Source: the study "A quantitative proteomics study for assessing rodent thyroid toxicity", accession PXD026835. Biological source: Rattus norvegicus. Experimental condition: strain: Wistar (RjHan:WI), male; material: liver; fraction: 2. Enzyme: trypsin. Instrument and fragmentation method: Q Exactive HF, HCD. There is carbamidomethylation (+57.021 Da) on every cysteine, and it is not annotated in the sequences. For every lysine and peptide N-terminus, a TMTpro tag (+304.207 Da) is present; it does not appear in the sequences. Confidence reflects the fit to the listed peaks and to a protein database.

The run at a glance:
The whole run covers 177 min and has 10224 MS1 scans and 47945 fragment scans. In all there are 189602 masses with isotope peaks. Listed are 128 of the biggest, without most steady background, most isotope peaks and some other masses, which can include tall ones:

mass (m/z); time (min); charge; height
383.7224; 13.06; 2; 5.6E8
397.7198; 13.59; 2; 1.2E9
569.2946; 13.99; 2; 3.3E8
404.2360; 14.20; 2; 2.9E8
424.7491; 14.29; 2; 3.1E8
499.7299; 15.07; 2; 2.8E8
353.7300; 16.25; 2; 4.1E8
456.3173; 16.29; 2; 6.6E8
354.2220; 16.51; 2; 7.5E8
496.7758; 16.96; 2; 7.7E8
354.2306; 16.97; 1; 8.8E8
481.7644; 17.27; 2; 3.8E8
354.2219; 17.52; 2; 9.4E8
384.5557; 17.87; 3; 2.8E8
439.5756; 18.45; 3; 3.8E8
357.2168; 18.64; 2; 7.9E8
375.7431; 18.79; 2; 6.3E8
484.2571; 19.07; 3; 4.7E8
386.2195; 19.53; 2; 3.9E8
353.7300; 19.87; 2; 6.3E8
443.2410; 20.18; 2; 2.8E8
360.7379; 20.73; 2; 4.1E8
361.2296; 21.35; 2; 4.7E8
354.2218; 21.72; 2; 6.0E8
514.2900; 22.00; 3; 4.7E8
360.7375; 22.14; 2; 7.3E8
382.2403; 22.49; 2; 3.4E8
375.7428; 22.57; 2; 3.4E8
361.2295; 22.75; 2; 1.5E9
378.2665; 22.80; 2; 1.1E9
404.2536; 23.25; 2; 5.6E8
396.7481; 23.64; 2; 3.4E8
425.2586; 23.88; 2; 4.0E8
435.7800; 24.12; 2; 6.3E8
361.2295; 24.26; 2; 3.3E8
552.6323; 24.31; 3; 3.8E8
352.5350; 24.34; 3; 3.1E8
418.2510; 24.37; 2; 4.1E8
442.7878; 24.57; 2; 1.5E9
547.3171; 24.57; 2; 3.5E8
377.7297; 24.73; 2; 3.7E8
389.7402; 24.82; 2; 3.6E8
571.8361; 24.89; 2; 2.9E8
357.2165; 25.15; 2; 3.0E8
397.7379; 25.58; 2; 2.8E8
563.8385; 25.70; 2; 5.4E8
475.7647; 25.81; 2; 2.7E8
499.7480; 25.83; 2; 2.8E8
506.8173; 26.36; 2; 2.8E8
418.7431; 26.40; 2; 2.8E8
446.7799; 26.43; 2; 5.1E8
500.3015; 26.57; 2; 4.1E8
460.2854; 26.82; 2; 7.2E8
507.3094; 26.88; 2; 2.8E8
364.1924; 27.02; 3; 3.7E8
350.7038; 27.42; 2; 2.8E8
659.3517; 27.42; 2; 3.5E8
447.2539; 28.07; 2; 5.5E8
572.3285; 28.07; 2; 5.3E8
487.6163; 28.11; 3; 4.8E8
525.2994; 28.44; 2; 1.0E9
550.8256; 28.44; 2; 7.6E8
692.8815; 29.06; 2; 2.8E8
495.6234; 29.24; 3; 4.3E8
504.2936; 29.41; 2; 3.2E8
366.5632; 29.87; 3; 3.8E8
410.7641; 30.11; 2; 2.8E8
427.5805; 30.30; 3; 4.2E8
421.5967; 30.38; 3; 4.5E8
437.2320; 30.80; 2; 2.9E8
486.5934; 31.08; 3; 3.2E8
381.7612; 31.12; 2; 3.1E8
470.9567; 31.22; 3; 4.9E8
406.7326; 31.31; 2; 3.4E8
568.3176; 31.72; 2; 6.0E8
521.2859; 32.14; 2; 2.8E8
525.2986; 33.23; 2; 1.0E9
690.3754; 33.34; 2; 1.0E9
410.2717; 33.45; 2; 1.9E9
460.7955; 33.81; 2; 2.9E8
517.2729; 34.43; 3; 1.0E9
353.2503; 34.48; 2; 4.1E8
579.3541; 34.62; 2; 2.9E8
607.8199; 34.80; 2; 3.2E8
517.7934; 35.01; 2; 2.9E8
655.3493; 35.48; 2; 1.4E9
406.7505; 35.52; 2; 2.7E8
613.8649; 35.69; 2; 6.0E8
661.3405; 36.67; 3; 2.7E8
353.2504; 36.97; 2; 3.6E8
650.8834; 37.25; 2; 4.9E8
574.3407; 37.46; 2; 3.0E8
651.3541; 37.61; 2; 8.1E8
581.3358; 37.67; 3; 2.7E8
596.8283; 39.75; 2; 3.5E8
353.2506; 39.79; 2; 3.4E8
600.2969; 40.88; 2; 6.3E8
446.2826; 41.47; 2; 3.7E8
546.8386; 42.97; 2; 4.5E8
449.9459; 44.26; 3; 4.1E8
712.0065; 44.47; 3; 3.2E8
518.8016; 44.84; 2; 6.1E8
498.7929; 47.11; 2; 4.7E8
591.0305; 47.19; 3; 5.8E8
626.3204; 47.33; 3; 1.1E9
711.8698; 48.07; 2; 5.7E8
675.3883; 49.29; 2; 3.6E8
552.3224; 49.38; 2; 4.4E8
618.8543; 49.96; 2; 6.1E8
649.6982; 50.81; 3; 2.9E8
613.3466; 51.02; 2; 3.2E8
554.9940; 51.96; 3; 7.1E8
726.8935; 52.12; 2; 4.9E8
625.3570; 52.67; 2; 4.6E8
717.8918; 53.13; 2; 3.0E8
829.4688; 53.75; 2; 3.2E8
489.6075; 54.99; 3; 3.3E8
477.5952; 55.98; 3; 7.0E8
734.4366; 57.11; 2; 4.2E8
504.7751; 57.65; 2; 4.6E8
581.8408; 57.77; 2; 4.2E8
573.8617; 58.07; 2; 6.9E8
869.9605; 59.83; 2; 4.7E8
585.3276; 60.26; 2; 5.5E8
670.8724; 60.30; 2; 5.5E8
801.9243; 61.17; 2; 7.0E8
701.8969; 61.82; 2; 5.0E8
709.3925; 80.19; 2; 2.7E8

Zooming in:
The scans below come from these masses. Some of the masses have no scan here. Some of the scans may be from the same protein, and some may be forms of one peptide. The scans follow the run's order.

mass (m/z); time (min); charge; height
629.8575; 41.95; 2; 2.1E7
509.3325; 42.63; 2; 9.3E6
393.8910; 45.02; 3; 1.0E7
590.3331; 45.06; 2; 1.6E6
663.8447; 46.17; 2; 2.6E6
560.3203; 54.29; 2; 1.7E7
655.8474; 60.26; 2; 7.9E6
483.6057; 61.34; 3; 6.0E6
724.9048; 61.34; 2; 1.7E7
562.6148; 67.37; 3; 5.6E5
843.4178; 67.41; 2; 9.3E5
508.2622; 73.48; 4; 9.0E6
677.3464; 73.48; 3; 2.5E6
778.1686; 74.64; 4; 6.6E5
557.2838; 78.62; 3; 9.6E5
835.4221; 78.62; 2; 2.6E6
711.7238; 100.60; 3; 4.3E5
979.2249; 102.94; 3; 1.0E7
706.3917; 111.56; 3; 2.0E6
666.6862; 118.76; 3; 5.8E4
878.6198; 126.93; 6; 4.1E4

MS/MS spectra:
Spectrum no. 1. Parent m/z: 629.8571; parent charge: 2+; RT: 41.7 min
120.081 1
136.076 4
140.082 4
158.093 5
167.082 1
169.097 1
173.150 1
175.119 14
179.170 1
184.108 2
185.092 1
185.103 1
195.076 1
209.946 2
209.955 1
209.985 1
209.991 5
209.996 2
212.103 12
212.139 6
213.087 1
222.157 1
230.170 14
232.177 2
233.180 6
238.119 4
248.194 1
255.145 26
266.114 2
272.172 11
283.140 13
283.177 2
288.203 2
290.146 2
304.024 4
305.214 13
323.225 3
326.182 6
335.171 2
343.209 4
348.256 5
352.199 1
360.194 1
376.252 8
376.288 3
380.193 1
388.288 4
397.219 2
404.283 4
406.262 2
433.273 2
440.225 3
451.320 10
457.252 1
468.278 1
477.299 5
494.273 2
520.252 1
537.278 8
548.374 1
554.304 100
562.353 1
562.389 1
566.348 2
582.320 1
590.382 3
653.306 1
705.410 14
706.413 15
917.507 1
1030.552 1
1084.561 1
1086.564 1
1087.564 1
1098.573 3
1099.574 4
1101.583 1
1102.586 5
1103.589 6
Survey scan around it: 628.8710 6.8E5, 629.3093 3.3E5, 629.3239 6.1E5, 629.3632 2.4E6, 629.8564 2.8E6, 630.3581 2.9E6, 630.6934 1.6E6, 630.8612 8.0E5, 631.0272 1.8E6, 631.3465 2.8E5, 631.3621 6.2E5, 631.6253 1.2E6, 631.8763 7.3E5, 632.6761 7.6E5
Putative peptide: ATLDPNAPR [0.99]
Assignments: {"y1-17": 158.09, "internal-AP": 169.10, "y1": 175.12, "internal-PN-28": 184.11, "internal-DP-28": 185.09, "internal-PN": 212.10, "internal-DP": 213.09, "y2-17": 255.15, "y2": 272.17, "internal-PNA": 283.14, "whole tag": 305.21, "y3-17": 326.18, "y6^2": 335.17, "y3": 343.21, "a1": 348.26, "b1": 376.25, "internal-PNAP": 380.19, "y4-17": 440.23, "y4": 457.25, "b2": 477.30, "y5-17": 537.28, "y5": 554.30, "a3": 562.39, "b3": 590.38, "b4": 705.41}

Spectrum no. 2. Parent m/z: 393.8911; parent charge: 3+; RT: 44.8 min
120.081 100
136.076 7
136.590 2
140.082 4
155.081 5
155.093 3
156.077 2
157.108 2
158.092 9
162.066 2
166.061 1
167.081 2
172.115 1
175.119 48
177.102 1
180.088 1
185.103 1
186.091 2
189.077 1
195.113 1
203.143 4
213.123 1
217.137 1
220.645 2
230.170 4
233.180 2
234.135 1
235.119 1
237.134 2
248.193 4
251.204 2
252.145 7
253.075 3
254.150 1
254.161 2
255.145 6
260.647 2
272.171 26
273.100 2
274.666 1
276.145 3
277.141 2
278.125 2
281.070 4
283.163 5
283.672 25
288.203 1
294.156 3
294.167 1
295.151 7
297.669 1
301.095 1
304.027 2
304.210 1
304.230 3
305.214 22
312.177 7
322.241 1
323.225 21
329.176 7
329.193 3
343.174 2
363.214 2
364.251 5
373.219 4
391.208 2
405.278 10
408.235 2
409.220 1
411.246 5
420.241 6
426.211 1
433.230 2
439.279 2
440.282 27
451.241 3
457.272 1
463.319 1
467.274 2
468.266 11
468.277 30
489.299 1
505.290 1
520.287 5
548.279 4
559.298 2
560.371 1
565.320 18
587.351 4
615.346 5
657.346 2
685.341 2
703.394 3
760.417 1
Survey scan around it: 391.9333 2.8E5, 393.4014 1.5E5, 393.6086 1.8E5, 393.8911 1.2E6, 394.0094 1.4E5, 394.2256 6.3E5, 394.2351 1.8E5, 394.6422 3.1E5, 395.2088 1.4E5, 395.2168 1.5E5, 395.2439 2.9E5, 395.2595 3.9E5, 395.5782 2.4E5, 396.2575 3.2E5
Putative peptide: YFPGVHR [0.99]
Assignments: {"immonium F": 120.08, "immonium Y": 136.08, "internal-PG": 155.08, "y1-18": 157.11, "y1-17": 158.09, "y1": 175.12, "internal-VH": 237.13, "internal-PGV": 254.15, "y5^2": 283.16, "internal-GVH": 294.16, "y2-18": 294.17, "y2-17": 295.15, "whole tag": 305.21, "y2": 312.18, "internal-PGVH": 391.21, "y3": 411.25, "a1": 440.28, "y4-17": 451.24, "y4": 468.27, "b1": 468.28, "y5": 565.32, "a2": 587.35, "b2": 615.35}

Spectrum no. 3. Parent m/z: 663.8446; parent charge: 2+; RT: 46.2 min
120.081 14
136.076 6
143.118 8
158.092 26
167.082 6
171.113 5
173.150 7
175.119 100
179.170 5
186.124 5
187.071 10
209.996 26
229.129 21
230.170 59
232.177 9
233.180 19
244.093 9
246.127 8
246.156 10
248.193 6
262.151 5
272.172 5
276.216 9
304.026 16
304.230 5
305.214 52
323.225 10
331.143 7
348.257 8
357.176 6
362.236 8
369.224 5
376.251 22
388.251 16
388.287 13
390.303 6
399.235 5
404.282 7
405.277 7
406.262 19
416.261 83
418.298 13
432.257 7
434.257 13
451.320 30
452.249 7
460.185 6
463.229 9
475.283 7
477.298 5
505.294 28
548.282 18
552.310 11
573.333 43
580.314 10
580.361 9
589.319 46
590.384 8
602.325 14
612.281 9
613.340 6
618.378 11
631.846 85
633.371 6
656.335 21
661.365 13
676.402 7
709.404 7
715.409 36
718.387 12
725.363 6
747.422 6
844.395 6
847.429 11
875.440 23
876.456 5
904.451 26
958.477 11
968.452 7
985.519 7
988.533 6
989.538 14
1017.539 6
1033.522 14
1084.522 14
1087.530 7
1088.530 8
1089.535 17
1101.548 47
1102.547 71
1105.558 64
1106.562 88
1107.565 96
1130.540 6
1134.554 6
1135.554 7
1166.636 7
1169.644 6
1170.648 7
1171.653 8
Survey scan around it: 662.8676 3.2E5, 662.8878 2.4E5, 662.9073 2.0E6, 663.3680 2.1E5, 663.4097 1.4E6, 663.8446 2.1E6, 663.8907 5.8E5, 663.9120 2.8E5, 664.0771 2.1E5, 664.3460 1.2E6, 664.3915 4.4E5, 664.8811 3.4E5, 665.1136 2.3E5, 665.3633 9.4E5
Putative peptide: M[+15.9949]CLGEGIAR [0.99]
Assignments: {"y1-17": 158.09, "y1": 175.12, "y2-17": 229.13, "y2": 246.16, "whole tag": 305.21, "y4-17": 399.24, "y4": 416.26, "b1": 452.25, "b2-64": 548.28, "y6": 602.33, "b2": 612.28, "parent-64^2": 631.85, "b3-64": 661.37, "y7": 715.41, "b4-64": 718.39, "b3": 725.36, "b5-64": 847.43, "y8": 875.44, "b6-64": 904.45, "b6": 968.45, "b7-64": 1017.54, "b8-18": 1134.55, "b8-18 isotope": 1135.55}

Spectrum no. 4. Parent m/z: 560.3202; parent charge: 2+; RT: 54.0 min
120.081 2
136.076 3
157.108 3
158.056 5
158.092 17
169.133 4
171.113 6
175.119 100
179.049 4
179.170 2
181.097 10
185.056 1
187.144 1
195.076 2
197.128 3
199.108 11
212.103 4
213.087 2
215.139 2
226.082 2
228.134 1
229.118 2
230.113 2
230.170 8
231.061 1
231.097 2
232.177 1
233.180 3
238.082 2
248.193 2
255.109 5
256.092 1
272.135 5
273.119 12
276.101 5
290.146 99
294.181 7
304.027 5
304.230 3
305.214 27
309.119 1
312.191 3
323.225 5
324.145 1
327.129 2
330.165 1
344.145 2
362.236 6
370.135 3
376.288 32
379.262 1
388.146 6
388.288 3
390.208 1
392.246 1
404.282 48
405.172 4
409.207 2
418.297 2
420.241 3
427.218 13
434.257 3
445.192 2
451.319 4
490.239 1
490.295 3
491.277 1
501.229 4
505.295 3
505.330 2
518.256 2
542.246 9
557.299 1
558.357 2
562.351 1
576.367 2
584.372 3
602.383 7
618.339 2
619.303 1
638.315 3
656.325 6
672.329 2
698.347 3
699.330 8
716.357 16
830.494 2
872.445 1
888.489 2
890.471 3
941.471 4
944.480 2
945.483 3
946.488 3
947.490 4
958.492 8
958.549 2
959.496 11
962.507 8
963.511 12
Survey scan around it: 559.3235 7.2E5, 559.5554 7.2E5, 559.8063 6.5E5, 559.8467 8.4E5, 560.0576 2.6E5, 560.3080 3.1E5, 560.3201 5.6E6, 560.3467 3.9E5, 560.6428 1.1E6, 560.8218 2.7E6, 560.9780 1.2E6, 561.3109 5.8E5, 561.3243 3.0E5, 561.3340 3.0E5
Putative peptide: VPTLDDR [0.99]
Assignments: {"y1-18": 157.11, "y1-17": 158.09, "internal-PT-28": 171.11, "y1": 175.12, "internal-PT-18": 181.10, "internal-TL-28": 187.14, "internal-TL-18": 197.13, "internal-PT": 199.11, "internal-TL": 215.14, "internal-LD": 229.12, "internal-DD": 231.06, "y2-18": 272.14, "y2-17": 273.12, "y2": 290.15, "internal-PTL-18": 294.18, "whole tag": 305.21, "internal-PTL": 312.19, "internal-TLD": 330.17, "internal-LDD": 344.15, "a1": 376.29, "y3-17": 388.15, "b1": 404.28, "y3": 405.17, "internal-PTLD": 427.22, "internal-TLDD": 445.19, "y4-17": 501.23, "y4": 518.26, "internal-PTLDD": 542.25, "b3-18": 584.37, "b3": 602.38, "y5": 619.30, "y6-18": 698.35, "y6-17": 699.33, "y6": 716.36, "b5": 830.49}

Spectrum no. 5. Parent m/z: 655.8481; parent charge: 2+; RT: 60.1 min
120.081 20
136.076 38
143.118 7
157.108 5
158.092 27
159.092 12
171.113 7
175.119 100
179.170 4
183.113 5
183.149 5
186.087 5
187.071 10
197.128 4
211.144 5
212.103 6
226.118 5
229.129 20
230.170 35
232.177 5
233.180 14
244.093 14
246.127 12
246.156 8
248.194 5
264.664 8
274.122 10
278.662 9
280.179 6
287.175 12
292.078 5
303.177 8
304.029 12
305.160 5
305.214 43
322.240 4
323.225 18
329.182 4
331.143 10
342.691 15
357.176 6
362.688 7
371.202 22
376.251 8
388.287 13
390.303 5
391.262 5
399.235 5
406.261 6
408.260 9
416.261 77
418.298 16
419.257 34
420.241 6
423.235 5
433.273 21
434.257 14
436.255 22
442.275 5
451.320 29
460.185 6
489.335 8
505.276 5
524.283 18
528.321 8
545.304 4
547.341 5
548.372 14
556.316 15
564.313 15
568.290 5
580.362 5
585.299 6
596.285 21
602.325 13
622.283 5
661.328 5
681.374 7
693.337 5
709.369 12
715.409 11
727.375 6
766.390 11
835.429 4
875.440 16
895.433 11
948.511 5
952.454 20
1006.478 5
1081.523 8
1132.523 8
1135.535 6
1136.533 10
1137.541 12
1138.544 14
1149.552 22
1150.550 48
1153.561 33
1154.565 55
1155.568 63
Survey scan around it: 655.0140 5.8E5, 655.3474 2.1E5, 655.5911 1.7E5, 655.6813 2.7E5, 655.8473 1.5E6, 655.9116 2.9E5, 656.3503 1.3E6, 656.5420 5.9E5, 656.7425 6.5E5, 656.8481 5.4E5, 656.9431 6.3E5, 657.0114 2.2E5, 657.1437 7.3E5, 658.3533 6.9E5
Compared with scan 3, the neutral mass is about 15.99 Da lighter. Shared peaks include scan 3's y1, y2, y4, y6, y7 and y8. Moved by the same mass: that scan's b1 to 436.26, b2 to 596.29, b3 to 709.37, b6 to 952.45.
Putative peptide: MCLGEGIAR [0.99]
Assignments: {"y1-18": 157.11, "y1-17": 158.09, "y1": 175.12, "y2-17": 229.13, "internal-GEG": 244.09, "y2": 246.16, "whole tag": 305.21, "internal-CLG": 331.14, "internal-LGEG": 357.18, "y4-17": 399.24, "a1": 408.26, "y4": 416.26, "b1": 436.26, "internal-CLGE": 460.19, "y5": 545.30, "a2": 568.29, "y6-17": 585.30, "b2": 596.29, "y6": 602.33, "a3": 681.37, "b3": 709.37, "y7": 715.41, "b4": 766.39, "y8": 875.44, "b5": 895.43, "b6": 952.45}

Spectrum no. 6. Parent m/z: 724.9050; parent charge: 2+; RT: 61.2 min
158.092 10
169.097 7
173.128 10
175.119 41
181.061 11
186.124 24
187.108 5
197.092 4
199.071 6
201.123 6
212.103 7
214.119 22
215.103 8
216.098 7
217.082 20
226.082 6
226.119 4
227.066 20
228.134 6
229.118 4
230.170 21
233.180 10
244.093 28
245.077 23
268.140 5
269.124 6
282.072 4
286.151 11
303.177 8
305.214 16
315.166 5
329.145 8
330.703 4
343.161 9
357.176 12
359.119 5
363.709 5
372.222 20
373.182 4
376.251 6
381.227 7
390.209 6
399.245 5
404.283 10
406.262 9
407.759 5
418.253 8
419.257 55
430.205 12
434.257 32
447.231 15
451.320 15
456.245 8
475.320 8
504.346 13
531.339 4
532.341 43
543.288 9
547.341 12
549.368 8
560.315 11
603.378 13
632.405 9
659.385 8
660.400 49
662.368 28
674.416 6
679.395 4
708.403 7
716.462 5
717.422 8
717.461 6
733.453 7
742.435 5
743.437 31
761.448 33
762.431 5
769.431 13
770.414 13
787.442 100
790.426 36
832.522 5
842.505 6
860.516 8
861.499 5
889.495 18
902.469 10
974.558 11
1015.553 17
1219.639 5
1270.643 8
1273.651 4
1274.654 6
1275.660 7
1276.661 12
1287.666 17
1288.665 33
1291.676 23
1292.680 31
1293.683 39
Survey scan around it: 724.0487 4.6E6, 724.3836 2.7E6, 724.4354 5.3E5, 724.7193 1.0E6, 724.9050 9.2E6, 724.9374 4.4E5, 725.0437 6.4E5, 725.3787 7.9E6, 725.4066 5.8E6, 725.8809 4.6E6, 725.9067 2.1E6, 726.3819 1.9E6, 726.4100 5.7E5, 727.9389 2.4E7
Putative peptide: EIDQVIGSQR [0.99]
Assignments: {"y1-17": 158.09, "y1": 175.12, "y2-17": 286.15, "y2": 303.18, "whole tag": 305.21, "internal-DQV": 343.16, "internal-IDQ": 357.18, "y3-17": 373.18, "y3": 390.21, "a1": 406.26, "y4-17": 430.21, "b1": 434.26, "y4": 447.23, "internal-IDQV": 456.25, "y5-17": 543.29, "b2": 547.34, "y5": 560.32, "y6": 659.39, "b3": 662.37, "a4": 762.43, "y7-18": 769.43, "y7-17": 770.41, "y7": 787.44, "b4": 790.43, "a5": 861.50, "b5": 889.50, "y8": 902.47, "y9": 1015.55}

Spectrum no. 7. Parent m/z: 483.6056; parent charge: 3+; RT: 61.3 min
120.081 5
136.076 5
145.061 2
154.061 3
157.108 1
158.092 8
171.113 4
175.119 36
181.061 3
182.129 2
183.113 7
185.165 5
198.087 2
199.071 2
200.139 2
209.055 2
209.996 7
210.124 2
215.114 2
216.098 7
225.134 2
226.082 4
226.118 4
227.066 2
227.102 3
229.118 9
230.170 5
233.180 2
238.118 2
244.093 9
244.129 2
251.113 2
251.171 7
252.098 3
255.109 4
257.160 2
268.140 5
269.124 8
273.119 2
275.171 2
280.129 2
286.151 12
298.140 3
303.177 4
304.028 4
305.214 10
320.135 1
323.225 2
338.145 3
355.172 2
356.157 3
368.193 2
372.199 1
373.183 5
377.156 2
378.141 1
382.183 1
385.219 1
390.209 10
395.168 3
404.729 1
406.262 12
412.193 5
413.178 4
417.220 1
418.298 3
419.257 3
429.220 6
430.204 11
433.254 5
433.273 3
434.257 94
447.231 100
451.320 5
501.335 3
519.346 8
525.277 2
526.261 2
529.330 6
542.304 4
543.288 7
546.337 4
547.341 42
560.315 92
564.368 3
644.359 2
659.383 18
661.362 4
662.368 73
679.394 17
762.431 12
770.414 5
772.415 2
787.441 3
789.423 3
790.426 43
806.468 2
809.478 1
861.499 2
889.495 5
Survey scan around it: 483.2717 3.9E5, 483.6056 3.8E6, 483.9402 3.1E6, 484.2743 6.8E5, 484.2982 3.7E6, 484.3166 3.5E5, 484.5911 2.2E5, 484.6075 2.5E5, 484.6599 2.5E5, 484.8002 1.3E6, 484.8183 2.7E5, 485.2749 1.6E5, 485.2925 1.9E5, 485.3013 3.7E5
The same neutral mass as scan 6, at another charge and at about the same time. The peaks in common include that scan's b5, y1, y2, y3, y4, y5, y6 and y7.
Putative peptide: EIDQVIGSQR [0.99]
Assignments: {"internal-GS": 145.06, "y1-18": 157.11, "y1-17": 158.09, "internal-IG": 171.11, "y1": 175.12, "internal-SQ-18": 198.09, "y4-18^2": 215.11, "internal-SQ": 216.10, "internal-ID": 229.12, "internal-DQ": 244.09, "internal-GSQ-18": 255.11, "internal-GSQ": 273.12, "y2-17": 286.15, "y2": 303.18, "whole tag": 305.21, "y3-18": 372.20, "y3-17": 373.18, "y7-18^2": 385.22, "y3": 390.21, "a1": 406.26, "y4-18": 429.22, "y4-17": 430.20, "b1": 434.26, "y4": 447.23, "a2": 519.35, "b2-18": 529.33, "y5-18": 542.30, "y5-17": 543.29, "b2": 547.34, "y5": 560.32, "b3-18": 644.36, "y6": 659.38, "b3": 662.37, "a4": 762.43, "y7-17": 770.41, "b4-18": 772.42, "y7": 787.44, "b4": 790.43, "a5": 861.50, "b5": 889.50}

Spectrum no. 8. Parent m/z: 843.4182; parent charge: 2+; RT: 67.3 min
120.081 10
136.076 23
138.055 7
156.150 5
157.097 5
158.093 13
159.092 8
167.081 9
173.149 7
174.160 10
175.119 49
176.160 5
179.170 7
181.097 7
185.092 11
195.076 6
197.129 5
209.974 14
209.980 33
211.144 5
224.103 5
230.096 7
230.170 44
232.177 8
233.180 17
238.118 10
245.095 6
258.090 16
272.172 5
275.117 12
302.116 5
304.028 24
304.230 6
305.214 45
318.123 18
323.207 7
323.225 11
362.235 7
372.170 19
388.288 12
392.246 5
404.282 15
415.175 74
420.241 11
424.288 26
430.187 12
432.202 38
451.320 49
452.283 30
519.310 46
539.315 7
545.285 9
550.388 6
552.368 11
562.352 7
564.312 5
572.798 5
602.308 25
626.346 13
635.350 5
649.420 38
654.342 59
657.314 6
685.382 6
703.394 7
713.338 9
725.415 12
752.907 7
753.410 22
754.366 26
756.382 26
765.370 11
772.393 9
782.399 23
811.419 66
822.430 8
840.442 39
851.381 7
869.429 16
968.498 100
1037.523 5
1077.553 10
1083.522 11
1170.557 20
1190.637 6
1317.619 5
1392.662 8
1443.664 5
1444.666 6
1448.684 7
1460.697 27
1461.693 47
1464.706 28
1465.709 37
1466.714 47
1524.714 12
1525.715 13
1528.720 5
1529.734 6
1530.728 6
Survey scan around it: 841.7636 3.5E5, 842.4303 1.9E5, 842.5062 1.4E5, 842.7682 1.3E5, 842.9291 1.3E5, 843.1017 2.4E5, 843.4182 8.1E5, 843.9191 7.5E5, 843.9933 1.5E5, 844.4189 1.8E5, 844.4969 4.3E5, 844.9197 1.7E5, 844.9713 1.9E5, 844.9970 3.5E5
Putative peptide: FSDVSPM[+15.9949]GLPCR [0.99]
Assignments: {"immonium F": 120.08, "y1-17": 158.09, "y1": 175.12, "internal-PM[+15.9949]G": 302.12, "whole tag": 305.21, "y2-17": 318.12, "y3-17": 415.18, "a1": 424.29, "y3": 432.20, "b1": 452.28, "b2": 539.32, "y4": 545.29, "y5": 602.31, "a3": 626.35, "b3": 654.34, "a4": 725.42, "b4": 753.41, "y7-64": 782.40, "parent-64^2": 811.42, "b5-18": 822.43, "b5": 840.44, "y8-64": 869.43, "y9-64": 968.50, "b8-64": 1077.55, "y10-64": 1083.52, "y11-64": 1170.56, "b9-64": 1190.64}

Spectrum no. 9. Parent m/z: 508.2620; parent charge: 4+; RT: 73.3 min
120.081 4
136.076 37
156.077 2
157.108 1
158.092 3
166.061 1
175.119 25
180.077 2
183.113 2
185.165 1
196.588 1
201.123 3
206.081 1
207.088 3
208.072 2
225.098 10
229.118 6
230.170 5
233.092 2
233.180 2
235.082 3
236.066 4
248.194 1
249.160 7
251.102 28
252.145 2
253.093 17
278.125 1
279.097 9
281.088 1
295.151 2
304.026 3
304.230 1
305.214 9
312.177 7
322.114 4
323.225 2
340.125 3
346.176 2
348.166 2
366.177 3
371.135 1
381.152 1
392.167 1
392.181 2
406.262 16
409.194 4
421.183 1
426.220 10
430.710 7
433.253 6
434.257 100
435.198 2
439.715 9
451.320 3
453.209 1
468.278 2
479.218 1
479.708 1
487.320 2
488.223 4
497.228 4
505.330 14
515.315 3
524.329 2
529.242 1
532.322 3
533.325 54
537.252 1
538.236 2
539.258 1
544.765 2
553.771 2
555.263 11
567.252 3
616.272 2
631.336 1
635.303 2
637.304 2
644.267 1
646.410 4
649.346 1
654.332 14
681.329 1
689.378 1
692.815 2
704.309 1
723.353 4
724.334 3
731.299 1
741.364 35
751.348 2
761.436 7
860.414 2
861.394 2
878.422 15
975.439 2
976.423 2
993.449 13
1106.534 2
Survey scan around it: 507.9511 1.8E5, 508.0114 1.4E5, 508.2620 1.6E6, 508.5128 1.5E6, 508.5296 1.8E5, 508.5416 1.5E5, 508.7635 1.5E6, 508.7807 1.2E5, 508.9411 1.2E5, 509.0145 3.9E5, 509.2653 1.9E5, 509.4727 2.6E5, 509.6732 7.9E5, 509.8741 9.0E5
Putative peptide: EVLDYIDHSVENHR [0.99]
Assignments: {"immonium Y": 136.08, "y1-18": 157.11, "y1-17": 158.09, "y1": 175.12, "internal-LD-28": 201.12, "internal-HS-18": 207.09, "internal-HS": 225.10, "internal-LD": 229.12, "internal-DY-28": 251.10, "internal-DH": 253.09, "internal-DY": 279.10, "y2-17": 295.15, "whole tag": 305.21, "y2": 312.18, "internal-DHS-18": 322.11, "internal-DHS": 340.13, "internal-IDH": 366.18, "internal-ENH": 381.15, "internal-LDY": 392.18, "a1": 406.26, "y3-17": 409.19, "y3": 426.22, "y7-18^2": 430.71, "b1": 434.26, "y7^2": 439.72, "internal-IDHS": 453.21, "y8-18^2": 488.22, "y8^2": 497.23, "a2": 505.33, "b2-18": 515.32, "internal-YIDH": 529.24, "b2": 533.33, "y4-18": 537.25, "y4-17": 538.24, "y9-18^2": 544.77, "y9^2": 553.77, "y4": 555.26, "y10^2": 635.30, "y5-17": 637.30, "b3": 646.41, "y5": 654.33, "y11^2": 692.82, "y6-18": 723.35, "y6-17": 724.33, "y6": 741.36, "b4": 761.44, "y7-18": 860.41, "y7-17": 861.39, "y7": 878.42, "y8-18": 975.44, "y8-17": 976.42, "y8": 993.45, "y9": 1106.53}

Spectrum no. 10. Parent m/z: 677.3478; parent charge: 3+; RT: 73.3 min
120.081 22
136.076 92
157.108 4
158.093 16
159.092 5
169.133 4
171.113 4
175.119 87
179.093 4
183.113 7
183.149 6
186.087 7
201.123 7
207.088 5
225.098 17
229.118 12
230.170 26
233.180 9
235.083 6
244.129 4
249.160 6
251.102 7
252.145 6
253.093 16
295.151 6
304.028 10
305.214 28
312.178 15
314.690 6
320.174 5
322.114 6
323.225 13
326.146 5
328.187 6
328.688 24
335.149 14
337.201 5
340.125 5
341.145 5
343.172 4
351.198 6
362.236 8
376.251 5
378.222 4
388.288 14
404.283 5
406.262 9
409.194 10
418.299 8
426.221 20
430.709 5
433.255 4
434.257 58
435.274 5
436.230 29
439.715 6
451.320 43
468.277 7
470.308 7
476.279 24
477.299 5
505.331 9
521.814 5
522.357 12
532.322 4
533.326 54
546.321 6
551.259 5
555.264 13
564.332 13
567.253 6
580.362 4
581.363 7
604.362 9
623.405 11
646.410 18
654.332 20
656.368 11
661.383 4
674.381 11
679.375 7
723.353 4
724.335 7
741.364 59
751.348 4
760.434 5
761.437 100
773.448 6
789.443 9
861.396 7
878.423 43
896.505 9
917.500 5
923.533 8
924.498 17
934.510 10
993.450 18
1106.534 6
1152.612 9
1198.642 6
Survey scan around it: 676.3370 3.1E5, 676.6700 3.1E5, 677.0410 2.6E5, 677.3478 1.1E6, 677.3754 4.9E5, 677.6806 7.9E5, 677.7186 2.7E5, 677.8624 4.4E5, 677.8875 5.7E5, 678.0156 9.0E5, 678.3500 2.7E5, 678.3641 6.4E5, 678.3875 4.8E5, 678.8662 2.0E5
Same neutral mass as scan 9, in a different charge state and at about the same time. Recurring here: that scan's y3, y4, y5, y6, y7, y7^2, y8 and y9.
Putative peptide: EVLDYIDHSVENHR [0.99]
Assignments: {"immonium Y": 136.08, "y1-18": 157.11, "y1-17": 158.09, "y1": 175.12, "internal-LD-28": 201.12, "internal-HS-18": 207.09, "internal-HS": 225.10, "internal-LD": 229.12, "internal-DH": 253.09, "y2-17": 295.15, "whole tag": 305.21, "y2": 312.18, "internal-DHS-18": 322.11, "internal-VLD": 328.19, "internal-DHS": 340.13, "a1": 406.26, "y3-17": 409.19, "y3": 426.22, "y7-18^2": 430.71, "b1": 434.26, "y7^2": 439.72, "a2": 505.33, "b2": 533.33, "y4": 555.26, "b3": 646.41, "y5": 654.33, "y6-18": 723.35, "y6-17": 724.34, "y6": 741.36, "b4": 761.44, "y7-17": 861.40, "y7": 878.42, "a5": 896.51, "b5": 924.50, "y8": 993.45, "y9": 1106.53, "b7": 1152.61}

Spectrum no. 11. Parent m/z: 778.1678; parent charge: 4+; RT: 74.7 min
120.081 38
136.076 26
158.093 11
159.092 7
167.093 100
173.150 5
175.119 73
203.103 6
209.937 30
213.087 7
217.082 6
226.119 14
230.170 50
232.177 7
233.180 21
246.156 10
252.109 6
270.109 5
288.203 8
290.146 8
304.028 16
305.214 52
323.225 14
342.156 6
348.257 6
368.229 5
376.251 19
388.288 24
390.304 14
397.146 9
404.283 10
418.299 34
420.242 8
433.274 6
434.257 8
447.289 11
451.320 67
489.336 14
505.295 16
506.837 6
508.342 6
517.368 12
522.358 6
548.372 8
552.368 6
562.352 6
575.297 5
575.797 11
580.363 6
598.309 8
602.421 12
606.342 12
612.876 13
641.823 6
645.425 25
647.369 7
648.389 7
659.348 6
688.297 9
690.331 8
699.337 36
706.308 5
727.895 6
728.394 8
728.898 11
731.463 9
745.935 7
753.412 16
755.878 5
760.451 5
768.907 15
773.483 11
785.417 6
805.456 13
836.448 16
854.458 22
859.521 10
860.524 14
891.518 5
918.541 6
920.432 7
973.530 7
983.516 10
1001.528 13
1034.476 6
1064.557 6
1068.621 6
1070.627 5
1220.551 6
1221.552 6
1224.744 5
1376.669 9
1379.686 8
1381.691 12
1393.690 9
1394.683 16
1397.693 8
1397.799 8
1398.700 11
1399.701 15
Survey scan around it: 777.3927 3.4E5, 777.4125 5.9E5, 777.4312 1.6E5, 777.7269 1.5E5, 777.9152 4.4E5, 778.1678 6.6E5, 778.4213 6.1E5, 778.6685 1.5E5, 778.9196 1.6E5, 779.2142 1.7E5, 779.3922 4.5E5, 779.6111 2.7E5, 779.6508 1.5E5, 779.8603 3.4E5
Putative peptide: no reliable match

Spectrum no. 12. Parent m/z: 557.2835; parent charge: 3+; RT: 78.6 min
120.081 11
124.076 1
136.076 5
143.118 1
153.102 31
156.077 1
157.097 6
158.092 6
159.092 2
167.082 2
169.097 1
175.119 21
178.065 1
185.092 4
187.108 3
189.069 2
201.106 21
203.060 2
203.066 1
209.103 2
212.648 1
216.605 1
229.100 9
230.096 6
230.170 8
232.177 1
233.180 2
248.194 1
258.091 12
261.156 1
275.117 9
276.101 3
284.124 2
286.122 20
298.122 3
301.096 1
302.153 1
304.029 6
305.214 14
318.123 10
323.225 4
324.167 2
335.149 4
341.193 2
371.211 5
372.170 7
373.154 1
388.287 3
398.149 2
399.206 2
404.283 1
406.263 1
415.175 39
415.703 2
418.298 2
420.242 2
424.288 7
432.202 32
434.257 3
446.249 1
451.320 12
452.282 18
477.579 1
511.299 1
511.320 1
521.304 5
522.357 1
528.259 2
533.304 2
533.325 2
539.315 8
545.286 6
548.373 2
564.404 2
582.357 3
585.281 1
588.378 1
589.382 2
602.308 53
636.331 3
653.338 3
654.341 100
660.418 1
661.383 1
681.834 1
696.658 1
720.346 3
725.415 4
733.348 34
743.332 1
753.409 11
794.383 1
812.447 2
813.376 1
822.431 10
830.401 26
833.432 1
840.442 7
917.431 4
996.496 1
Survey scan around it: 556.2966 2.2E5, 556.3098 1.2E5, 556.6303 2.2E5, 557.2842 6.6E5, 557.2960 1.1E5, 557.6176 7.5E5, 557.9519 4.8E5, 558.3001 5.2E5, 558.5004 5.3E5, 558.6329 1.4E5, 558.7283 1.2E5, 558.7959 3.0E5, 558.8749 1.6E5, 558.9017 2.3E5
Compared with scan 8, the neutral mass is about 15.99 Da lighter. Shared peaks include that scan's b2, b3, b4, b5, y1, y3, y4 and y5.
Putative peptide: FSDVSPMGLPCR [0.99]
Assignments: {"immonium F": 120.08, "internal-SP-28": 157.10, "y1-17": 158.09, "internal-SP-18": 167.08, "internal-VS-18": 169.10, "y1": 175.12, "internal-SP": 185.09, "internal-VS": 187.11, "internal-MG": 189.07, "internal-PM-28": 201.11, "internal-SD": 203.07, "y3^2": 216.61, "internal-PM": 229.10, "internal-PC-28": 230.10, "internal-PC": 258.09, "internal-PMG": 286.12, "internal-MGL": 302.15, "whole tag": 305.21, "y2-17": 318.12, "y2": 335.15, "internal-SPMG": 373.15, "internal-PMGL": 399.21, "y3-17": 415.18, "y7^2": 415.70, "a1": 424.29, "y3": 432.20, "b1": 452.28, "a2": 511.32, "b2-18": 521.30, "y4-17": 528.26, "b2": 539.32, "y4": 545.29, "y5-17": 585.28, "y5": 602.31, "b3-18": 636.33, "b3": 654.34, "a4": 725.42, "y6": 733.35, "b4": 753.41, "a5": 812.45, "y7-17": 813.38, "b5-18": 822.43, "y7": 830.40, "b5": 840.44, "y8": 917.43}

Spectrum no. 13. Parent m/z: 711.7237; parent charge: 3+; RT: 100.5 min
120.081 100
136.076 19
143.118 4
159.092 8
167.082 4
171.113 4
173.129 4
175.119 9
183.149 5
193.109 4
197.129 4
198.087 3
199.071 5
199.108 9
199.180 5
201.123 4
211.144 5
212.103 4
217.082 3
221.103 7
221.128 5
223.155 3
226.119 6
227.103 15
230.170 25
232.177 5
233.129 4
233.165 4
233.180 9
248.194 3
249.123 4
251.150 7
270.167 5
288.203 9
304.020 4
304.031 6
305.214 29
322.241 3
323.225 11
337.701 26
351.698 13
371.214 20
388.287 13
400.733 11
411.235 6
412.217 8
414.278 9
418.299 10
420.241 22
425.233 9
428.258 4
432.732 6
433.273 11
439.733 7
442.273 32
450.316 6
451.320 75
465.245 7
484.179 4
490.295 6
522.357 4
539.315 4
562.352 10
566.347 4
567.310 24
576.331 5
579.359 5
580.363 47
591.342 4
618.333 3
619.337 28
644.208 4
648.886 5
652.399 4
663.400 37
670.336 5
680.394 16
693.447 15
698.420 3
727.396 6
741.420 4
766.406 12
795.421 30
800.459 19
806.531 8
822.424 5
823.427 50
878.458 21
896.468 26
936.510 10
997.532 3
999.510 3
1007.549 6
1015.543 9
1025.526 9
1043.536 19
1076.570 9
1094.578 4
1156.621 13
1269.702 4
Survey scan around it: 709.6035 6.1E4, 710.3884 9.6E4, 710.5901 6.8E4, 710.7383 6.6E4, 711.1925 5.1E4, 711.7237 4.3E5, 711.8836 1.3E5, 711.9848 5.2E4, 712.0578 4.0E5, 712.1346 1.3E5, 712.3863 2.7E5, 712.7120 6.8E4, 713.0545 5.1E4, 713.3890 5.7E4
Putative peptide: DFIDTFLLHM[+15.9949]EK [0.99]
Assignments: {"immonium F": 120.08, "whole tag": 305.21, "y4-64^2": 400.73, "b1": 420.24, "y4^2": 432.73, "y1": 451.32, "a2": 539.32, "y2-18": 562.35, "b2": 567.31, "y2": 580.36, "a3": 652.40, "y3-64": 663.40, "b3": 680.39, "y3": 727.40, "b4": 795.42, "y4-64": 800.46, "b5-18": 878.46, "b5": 896.47, "a6": 1015.54, "b6-18": 1025.53, "b6": 1043.54, "b7": 1156.62, "b8": 1269.70}

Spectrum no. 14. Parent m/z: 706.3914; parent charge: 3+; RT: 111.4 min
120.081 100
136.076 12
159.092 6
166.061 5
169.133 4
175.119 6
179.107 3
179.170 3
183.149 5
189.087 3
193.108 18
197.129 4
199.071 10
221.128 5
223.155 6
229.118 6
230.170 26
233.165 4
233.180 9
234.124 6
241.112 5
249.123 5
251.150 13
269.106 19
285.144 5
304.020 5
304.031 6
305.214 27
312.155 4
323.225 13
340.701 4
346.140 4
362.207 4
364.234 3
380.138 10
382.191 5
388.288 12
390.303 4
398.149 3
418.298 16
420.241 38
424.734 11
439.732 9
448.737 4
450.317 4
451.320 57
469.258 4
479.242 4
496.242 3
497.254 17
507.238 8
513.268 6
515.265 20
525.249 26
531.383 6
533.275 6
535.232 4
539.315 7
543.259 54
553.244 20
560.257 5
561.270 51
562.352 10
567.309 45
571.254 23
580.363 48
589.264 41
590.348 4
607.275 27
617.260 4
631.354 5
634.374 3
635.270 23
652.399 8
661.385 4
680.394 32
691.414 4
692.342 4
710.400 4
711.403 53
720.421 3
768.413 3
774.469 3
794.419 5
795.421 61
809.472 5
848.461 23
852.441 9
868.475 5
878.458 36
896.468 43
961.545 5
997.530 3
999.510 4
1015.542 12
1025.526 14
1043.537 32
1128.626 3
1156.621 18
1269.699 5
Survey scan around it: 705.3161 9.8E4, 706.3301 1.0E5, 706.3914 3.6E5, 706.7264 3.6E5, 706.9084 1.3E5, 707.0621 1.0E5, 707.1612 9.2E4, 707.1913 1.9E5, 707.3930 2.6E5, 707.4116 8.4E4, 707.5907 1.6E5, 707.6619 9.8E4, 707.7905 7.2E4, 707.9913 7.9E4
Compared with scan 13, this peptide measures about 16.00 Da lighter. The peaks in common include scan 13's b3, b4, b5, b6, b7, b8, y1 and y2. Shifted by that mass, divided by the ion's charge: scan 13's y3 to 711.40, y4^2 to 424.73.
Putative peptide: DFIDTFLLHMEK [0.99]
Assignments: {"immonium F": 120.08, "internal-TF-28": 221.13, "internal-LH-28": 223.16, "internal-ID": 229.12, "internal-HM-28": 241.11, "internal-TF": 249.12, "internal-LH": 251.15, "internal-HM": 269.11, "whole tag": 305.21, "internal-TFL": 362.21, "internal-LLH": 364.23, "internal-HME-18": 380.14, "internal-LHM": 382.19, "internal-HME": 398.15, "b1": 420.24, "y4^2": 424.73, "y1": 451.32, "a2": 539.32, "y2-18": 562.35, "b2": 567.31, "y2": 580.36, "a3": 652.40, "b3": 680.39, "y3": 711.40, "b4": 795.42, "y4": 848.46, "a5": 868.48, "b5-18": 878.46, "b5": 896.47, "y5": 961.55, "a6": 1015.54, "b6-18": 1025.53, "b6": 1043.54, "a7": 1128.63, "b7": 1156.62, "b8": 1269.70}

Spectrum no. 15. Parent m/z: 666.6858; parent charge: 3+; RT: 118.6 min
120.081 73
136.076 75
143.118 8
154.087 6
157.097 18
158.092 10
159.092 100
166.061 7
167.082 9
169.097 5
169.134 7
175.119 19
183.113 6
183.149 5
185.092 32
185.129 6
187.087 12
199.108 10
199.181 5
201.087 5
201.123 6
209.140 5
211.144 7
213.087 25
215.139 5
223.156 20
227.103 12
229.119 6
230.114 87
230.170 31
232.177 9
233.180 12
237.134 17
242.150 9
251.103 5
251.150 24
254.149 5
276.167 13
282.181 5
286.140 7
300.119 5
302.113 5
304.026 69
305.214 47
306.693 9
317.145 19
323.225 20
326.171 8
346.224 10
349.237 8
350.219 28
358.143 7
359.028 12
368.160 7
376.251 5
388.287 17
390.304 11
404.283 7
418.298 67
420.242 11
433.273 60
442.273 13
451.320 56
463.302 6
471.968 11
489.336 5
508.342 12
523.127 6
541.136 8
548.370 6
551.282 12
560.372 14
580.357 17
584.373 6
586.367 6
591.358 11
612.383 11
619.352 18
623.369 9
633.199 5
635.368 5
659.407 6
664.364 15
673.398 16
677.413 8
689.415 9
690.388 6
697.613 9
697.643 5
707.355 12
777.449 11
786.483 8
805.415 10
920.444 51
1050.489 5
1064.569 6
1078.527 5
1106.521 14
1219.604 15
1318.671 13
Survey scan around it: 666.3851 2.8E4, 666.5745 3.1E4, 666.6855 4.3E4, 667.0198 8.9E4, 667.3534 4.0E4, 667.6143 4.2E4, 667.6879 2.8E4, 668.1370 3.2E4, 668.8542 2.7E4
Putative peptide: QWADDWLVHLISPN [0.99]
Assignments: {"immonium W": 159.09, "y2-17": 213.09, "y2": 230.11, "y3-17": 300.12, "whole tag": 305.21, "y3": 317.15, "internal-LVH": 350.22, "b1": 433.27, "internal-LVHL": 463.30, "a2": 591.36, "b2": 619.35, "b3": 690.39, "b4": 805.42, "b5": 920.44, "a6": 1078.53, "b6": 1106.52, "b7": 1219.60, "b8": 1318.67}

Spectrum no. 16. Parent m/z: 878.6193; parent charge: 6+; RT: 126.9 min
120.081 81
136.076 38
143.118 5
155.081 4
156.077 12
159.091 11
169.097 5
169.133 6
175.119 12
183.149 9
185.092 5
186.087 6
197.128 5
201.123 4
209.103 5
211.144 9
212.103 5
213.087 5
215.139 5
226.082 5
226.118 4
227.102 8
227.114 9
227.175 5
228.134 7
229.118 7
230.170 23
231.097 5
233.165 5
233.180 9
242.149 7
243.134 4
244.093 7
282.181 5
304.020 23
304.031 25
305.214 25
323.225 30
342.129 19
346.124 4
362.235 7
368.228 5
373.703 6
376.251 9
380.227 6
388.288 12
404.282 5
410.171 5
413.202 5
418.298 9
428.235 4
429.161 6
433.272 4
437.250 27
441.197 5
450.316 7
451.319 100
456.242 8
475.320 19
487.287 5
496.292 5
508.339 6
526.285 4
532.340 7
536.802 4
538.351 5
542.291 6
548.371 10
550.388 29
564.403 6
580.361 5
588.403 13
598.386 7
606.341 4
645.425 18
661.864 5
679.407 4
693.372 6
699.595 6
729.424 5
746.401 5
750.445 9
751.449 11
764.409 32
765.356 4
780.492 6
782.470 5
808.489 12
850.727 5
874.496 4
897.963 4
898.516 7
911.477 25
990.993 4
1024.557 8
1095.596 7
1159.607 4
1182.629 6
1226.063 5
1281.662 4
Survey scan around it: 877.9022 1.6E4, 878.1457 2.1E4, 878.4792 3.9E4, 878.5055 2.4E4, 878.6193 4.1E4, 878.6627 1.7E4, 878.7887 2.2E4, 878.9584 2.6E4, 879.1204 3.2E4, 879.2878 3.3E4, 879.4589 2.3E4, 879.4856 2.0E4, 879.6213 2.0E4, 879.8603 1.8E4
Putative peptide: no reliable match

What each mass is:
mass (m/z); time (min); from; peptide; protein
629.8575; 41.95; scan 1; ATLDPNAPR; Cyp2b3
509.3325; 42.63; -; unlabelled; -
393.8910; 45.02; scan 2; YFPGVHR; Cyp2b3
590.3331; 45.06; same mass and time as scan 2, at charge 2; YFPGVHR; Cyp2b3
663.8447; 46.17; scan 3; M[+15.9949]CLGEGIAR; Cyp2b3
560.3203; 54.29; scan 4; VPTLDDR; Cyp2b3
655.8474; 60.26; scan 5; MCLGEGIAR; Cyp2b3
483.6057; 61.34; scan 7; EIDQVIGSQR; Cyp2b3
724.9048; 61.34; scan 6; EIDQVIGSQR; Cyp2b3
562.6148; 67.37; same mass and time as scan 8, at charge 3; FSDVSPM[+15.9949]GLPCR; Cyp2b3
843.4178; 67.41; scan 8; FSDVSPM[+15.9949]GLPCR; Cyp2b3
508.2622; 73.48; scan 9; EVLDYIDHSVENHR; Cyp2b3
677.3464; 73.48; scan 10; EVLDYIDHSVENHR; Cyp2b3
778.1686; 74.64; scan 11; unlabelled; -
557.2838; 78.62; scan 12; FSDVSPMGLPCR; Cyp2b3
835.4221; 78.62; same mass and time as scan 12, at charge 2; FSDVSPMGLPCR; Cyp2b3
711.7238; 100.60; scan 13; DFIDTFLLHM[+15.9949]EK; Cyp2b3
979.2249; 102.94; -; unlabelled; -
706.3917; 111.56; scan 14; DFIDTFLLHMEK; Cyp2b3
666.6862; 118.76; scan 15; QWADDWLVHLISPN; Ptges2
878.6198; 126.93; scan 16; unlabelled; -

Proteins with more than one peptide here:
- Scans 1, 2, 3, 4, 5, 6, 7, 8, 9, 10, 12, 13 and 14: 8 peptides of Cytochrome P450 2B3 (Cyp2b3, P13107). These scans cover residues 226-232, 240-274, 327-343, 359-370 and 435-443 of its 491 residues.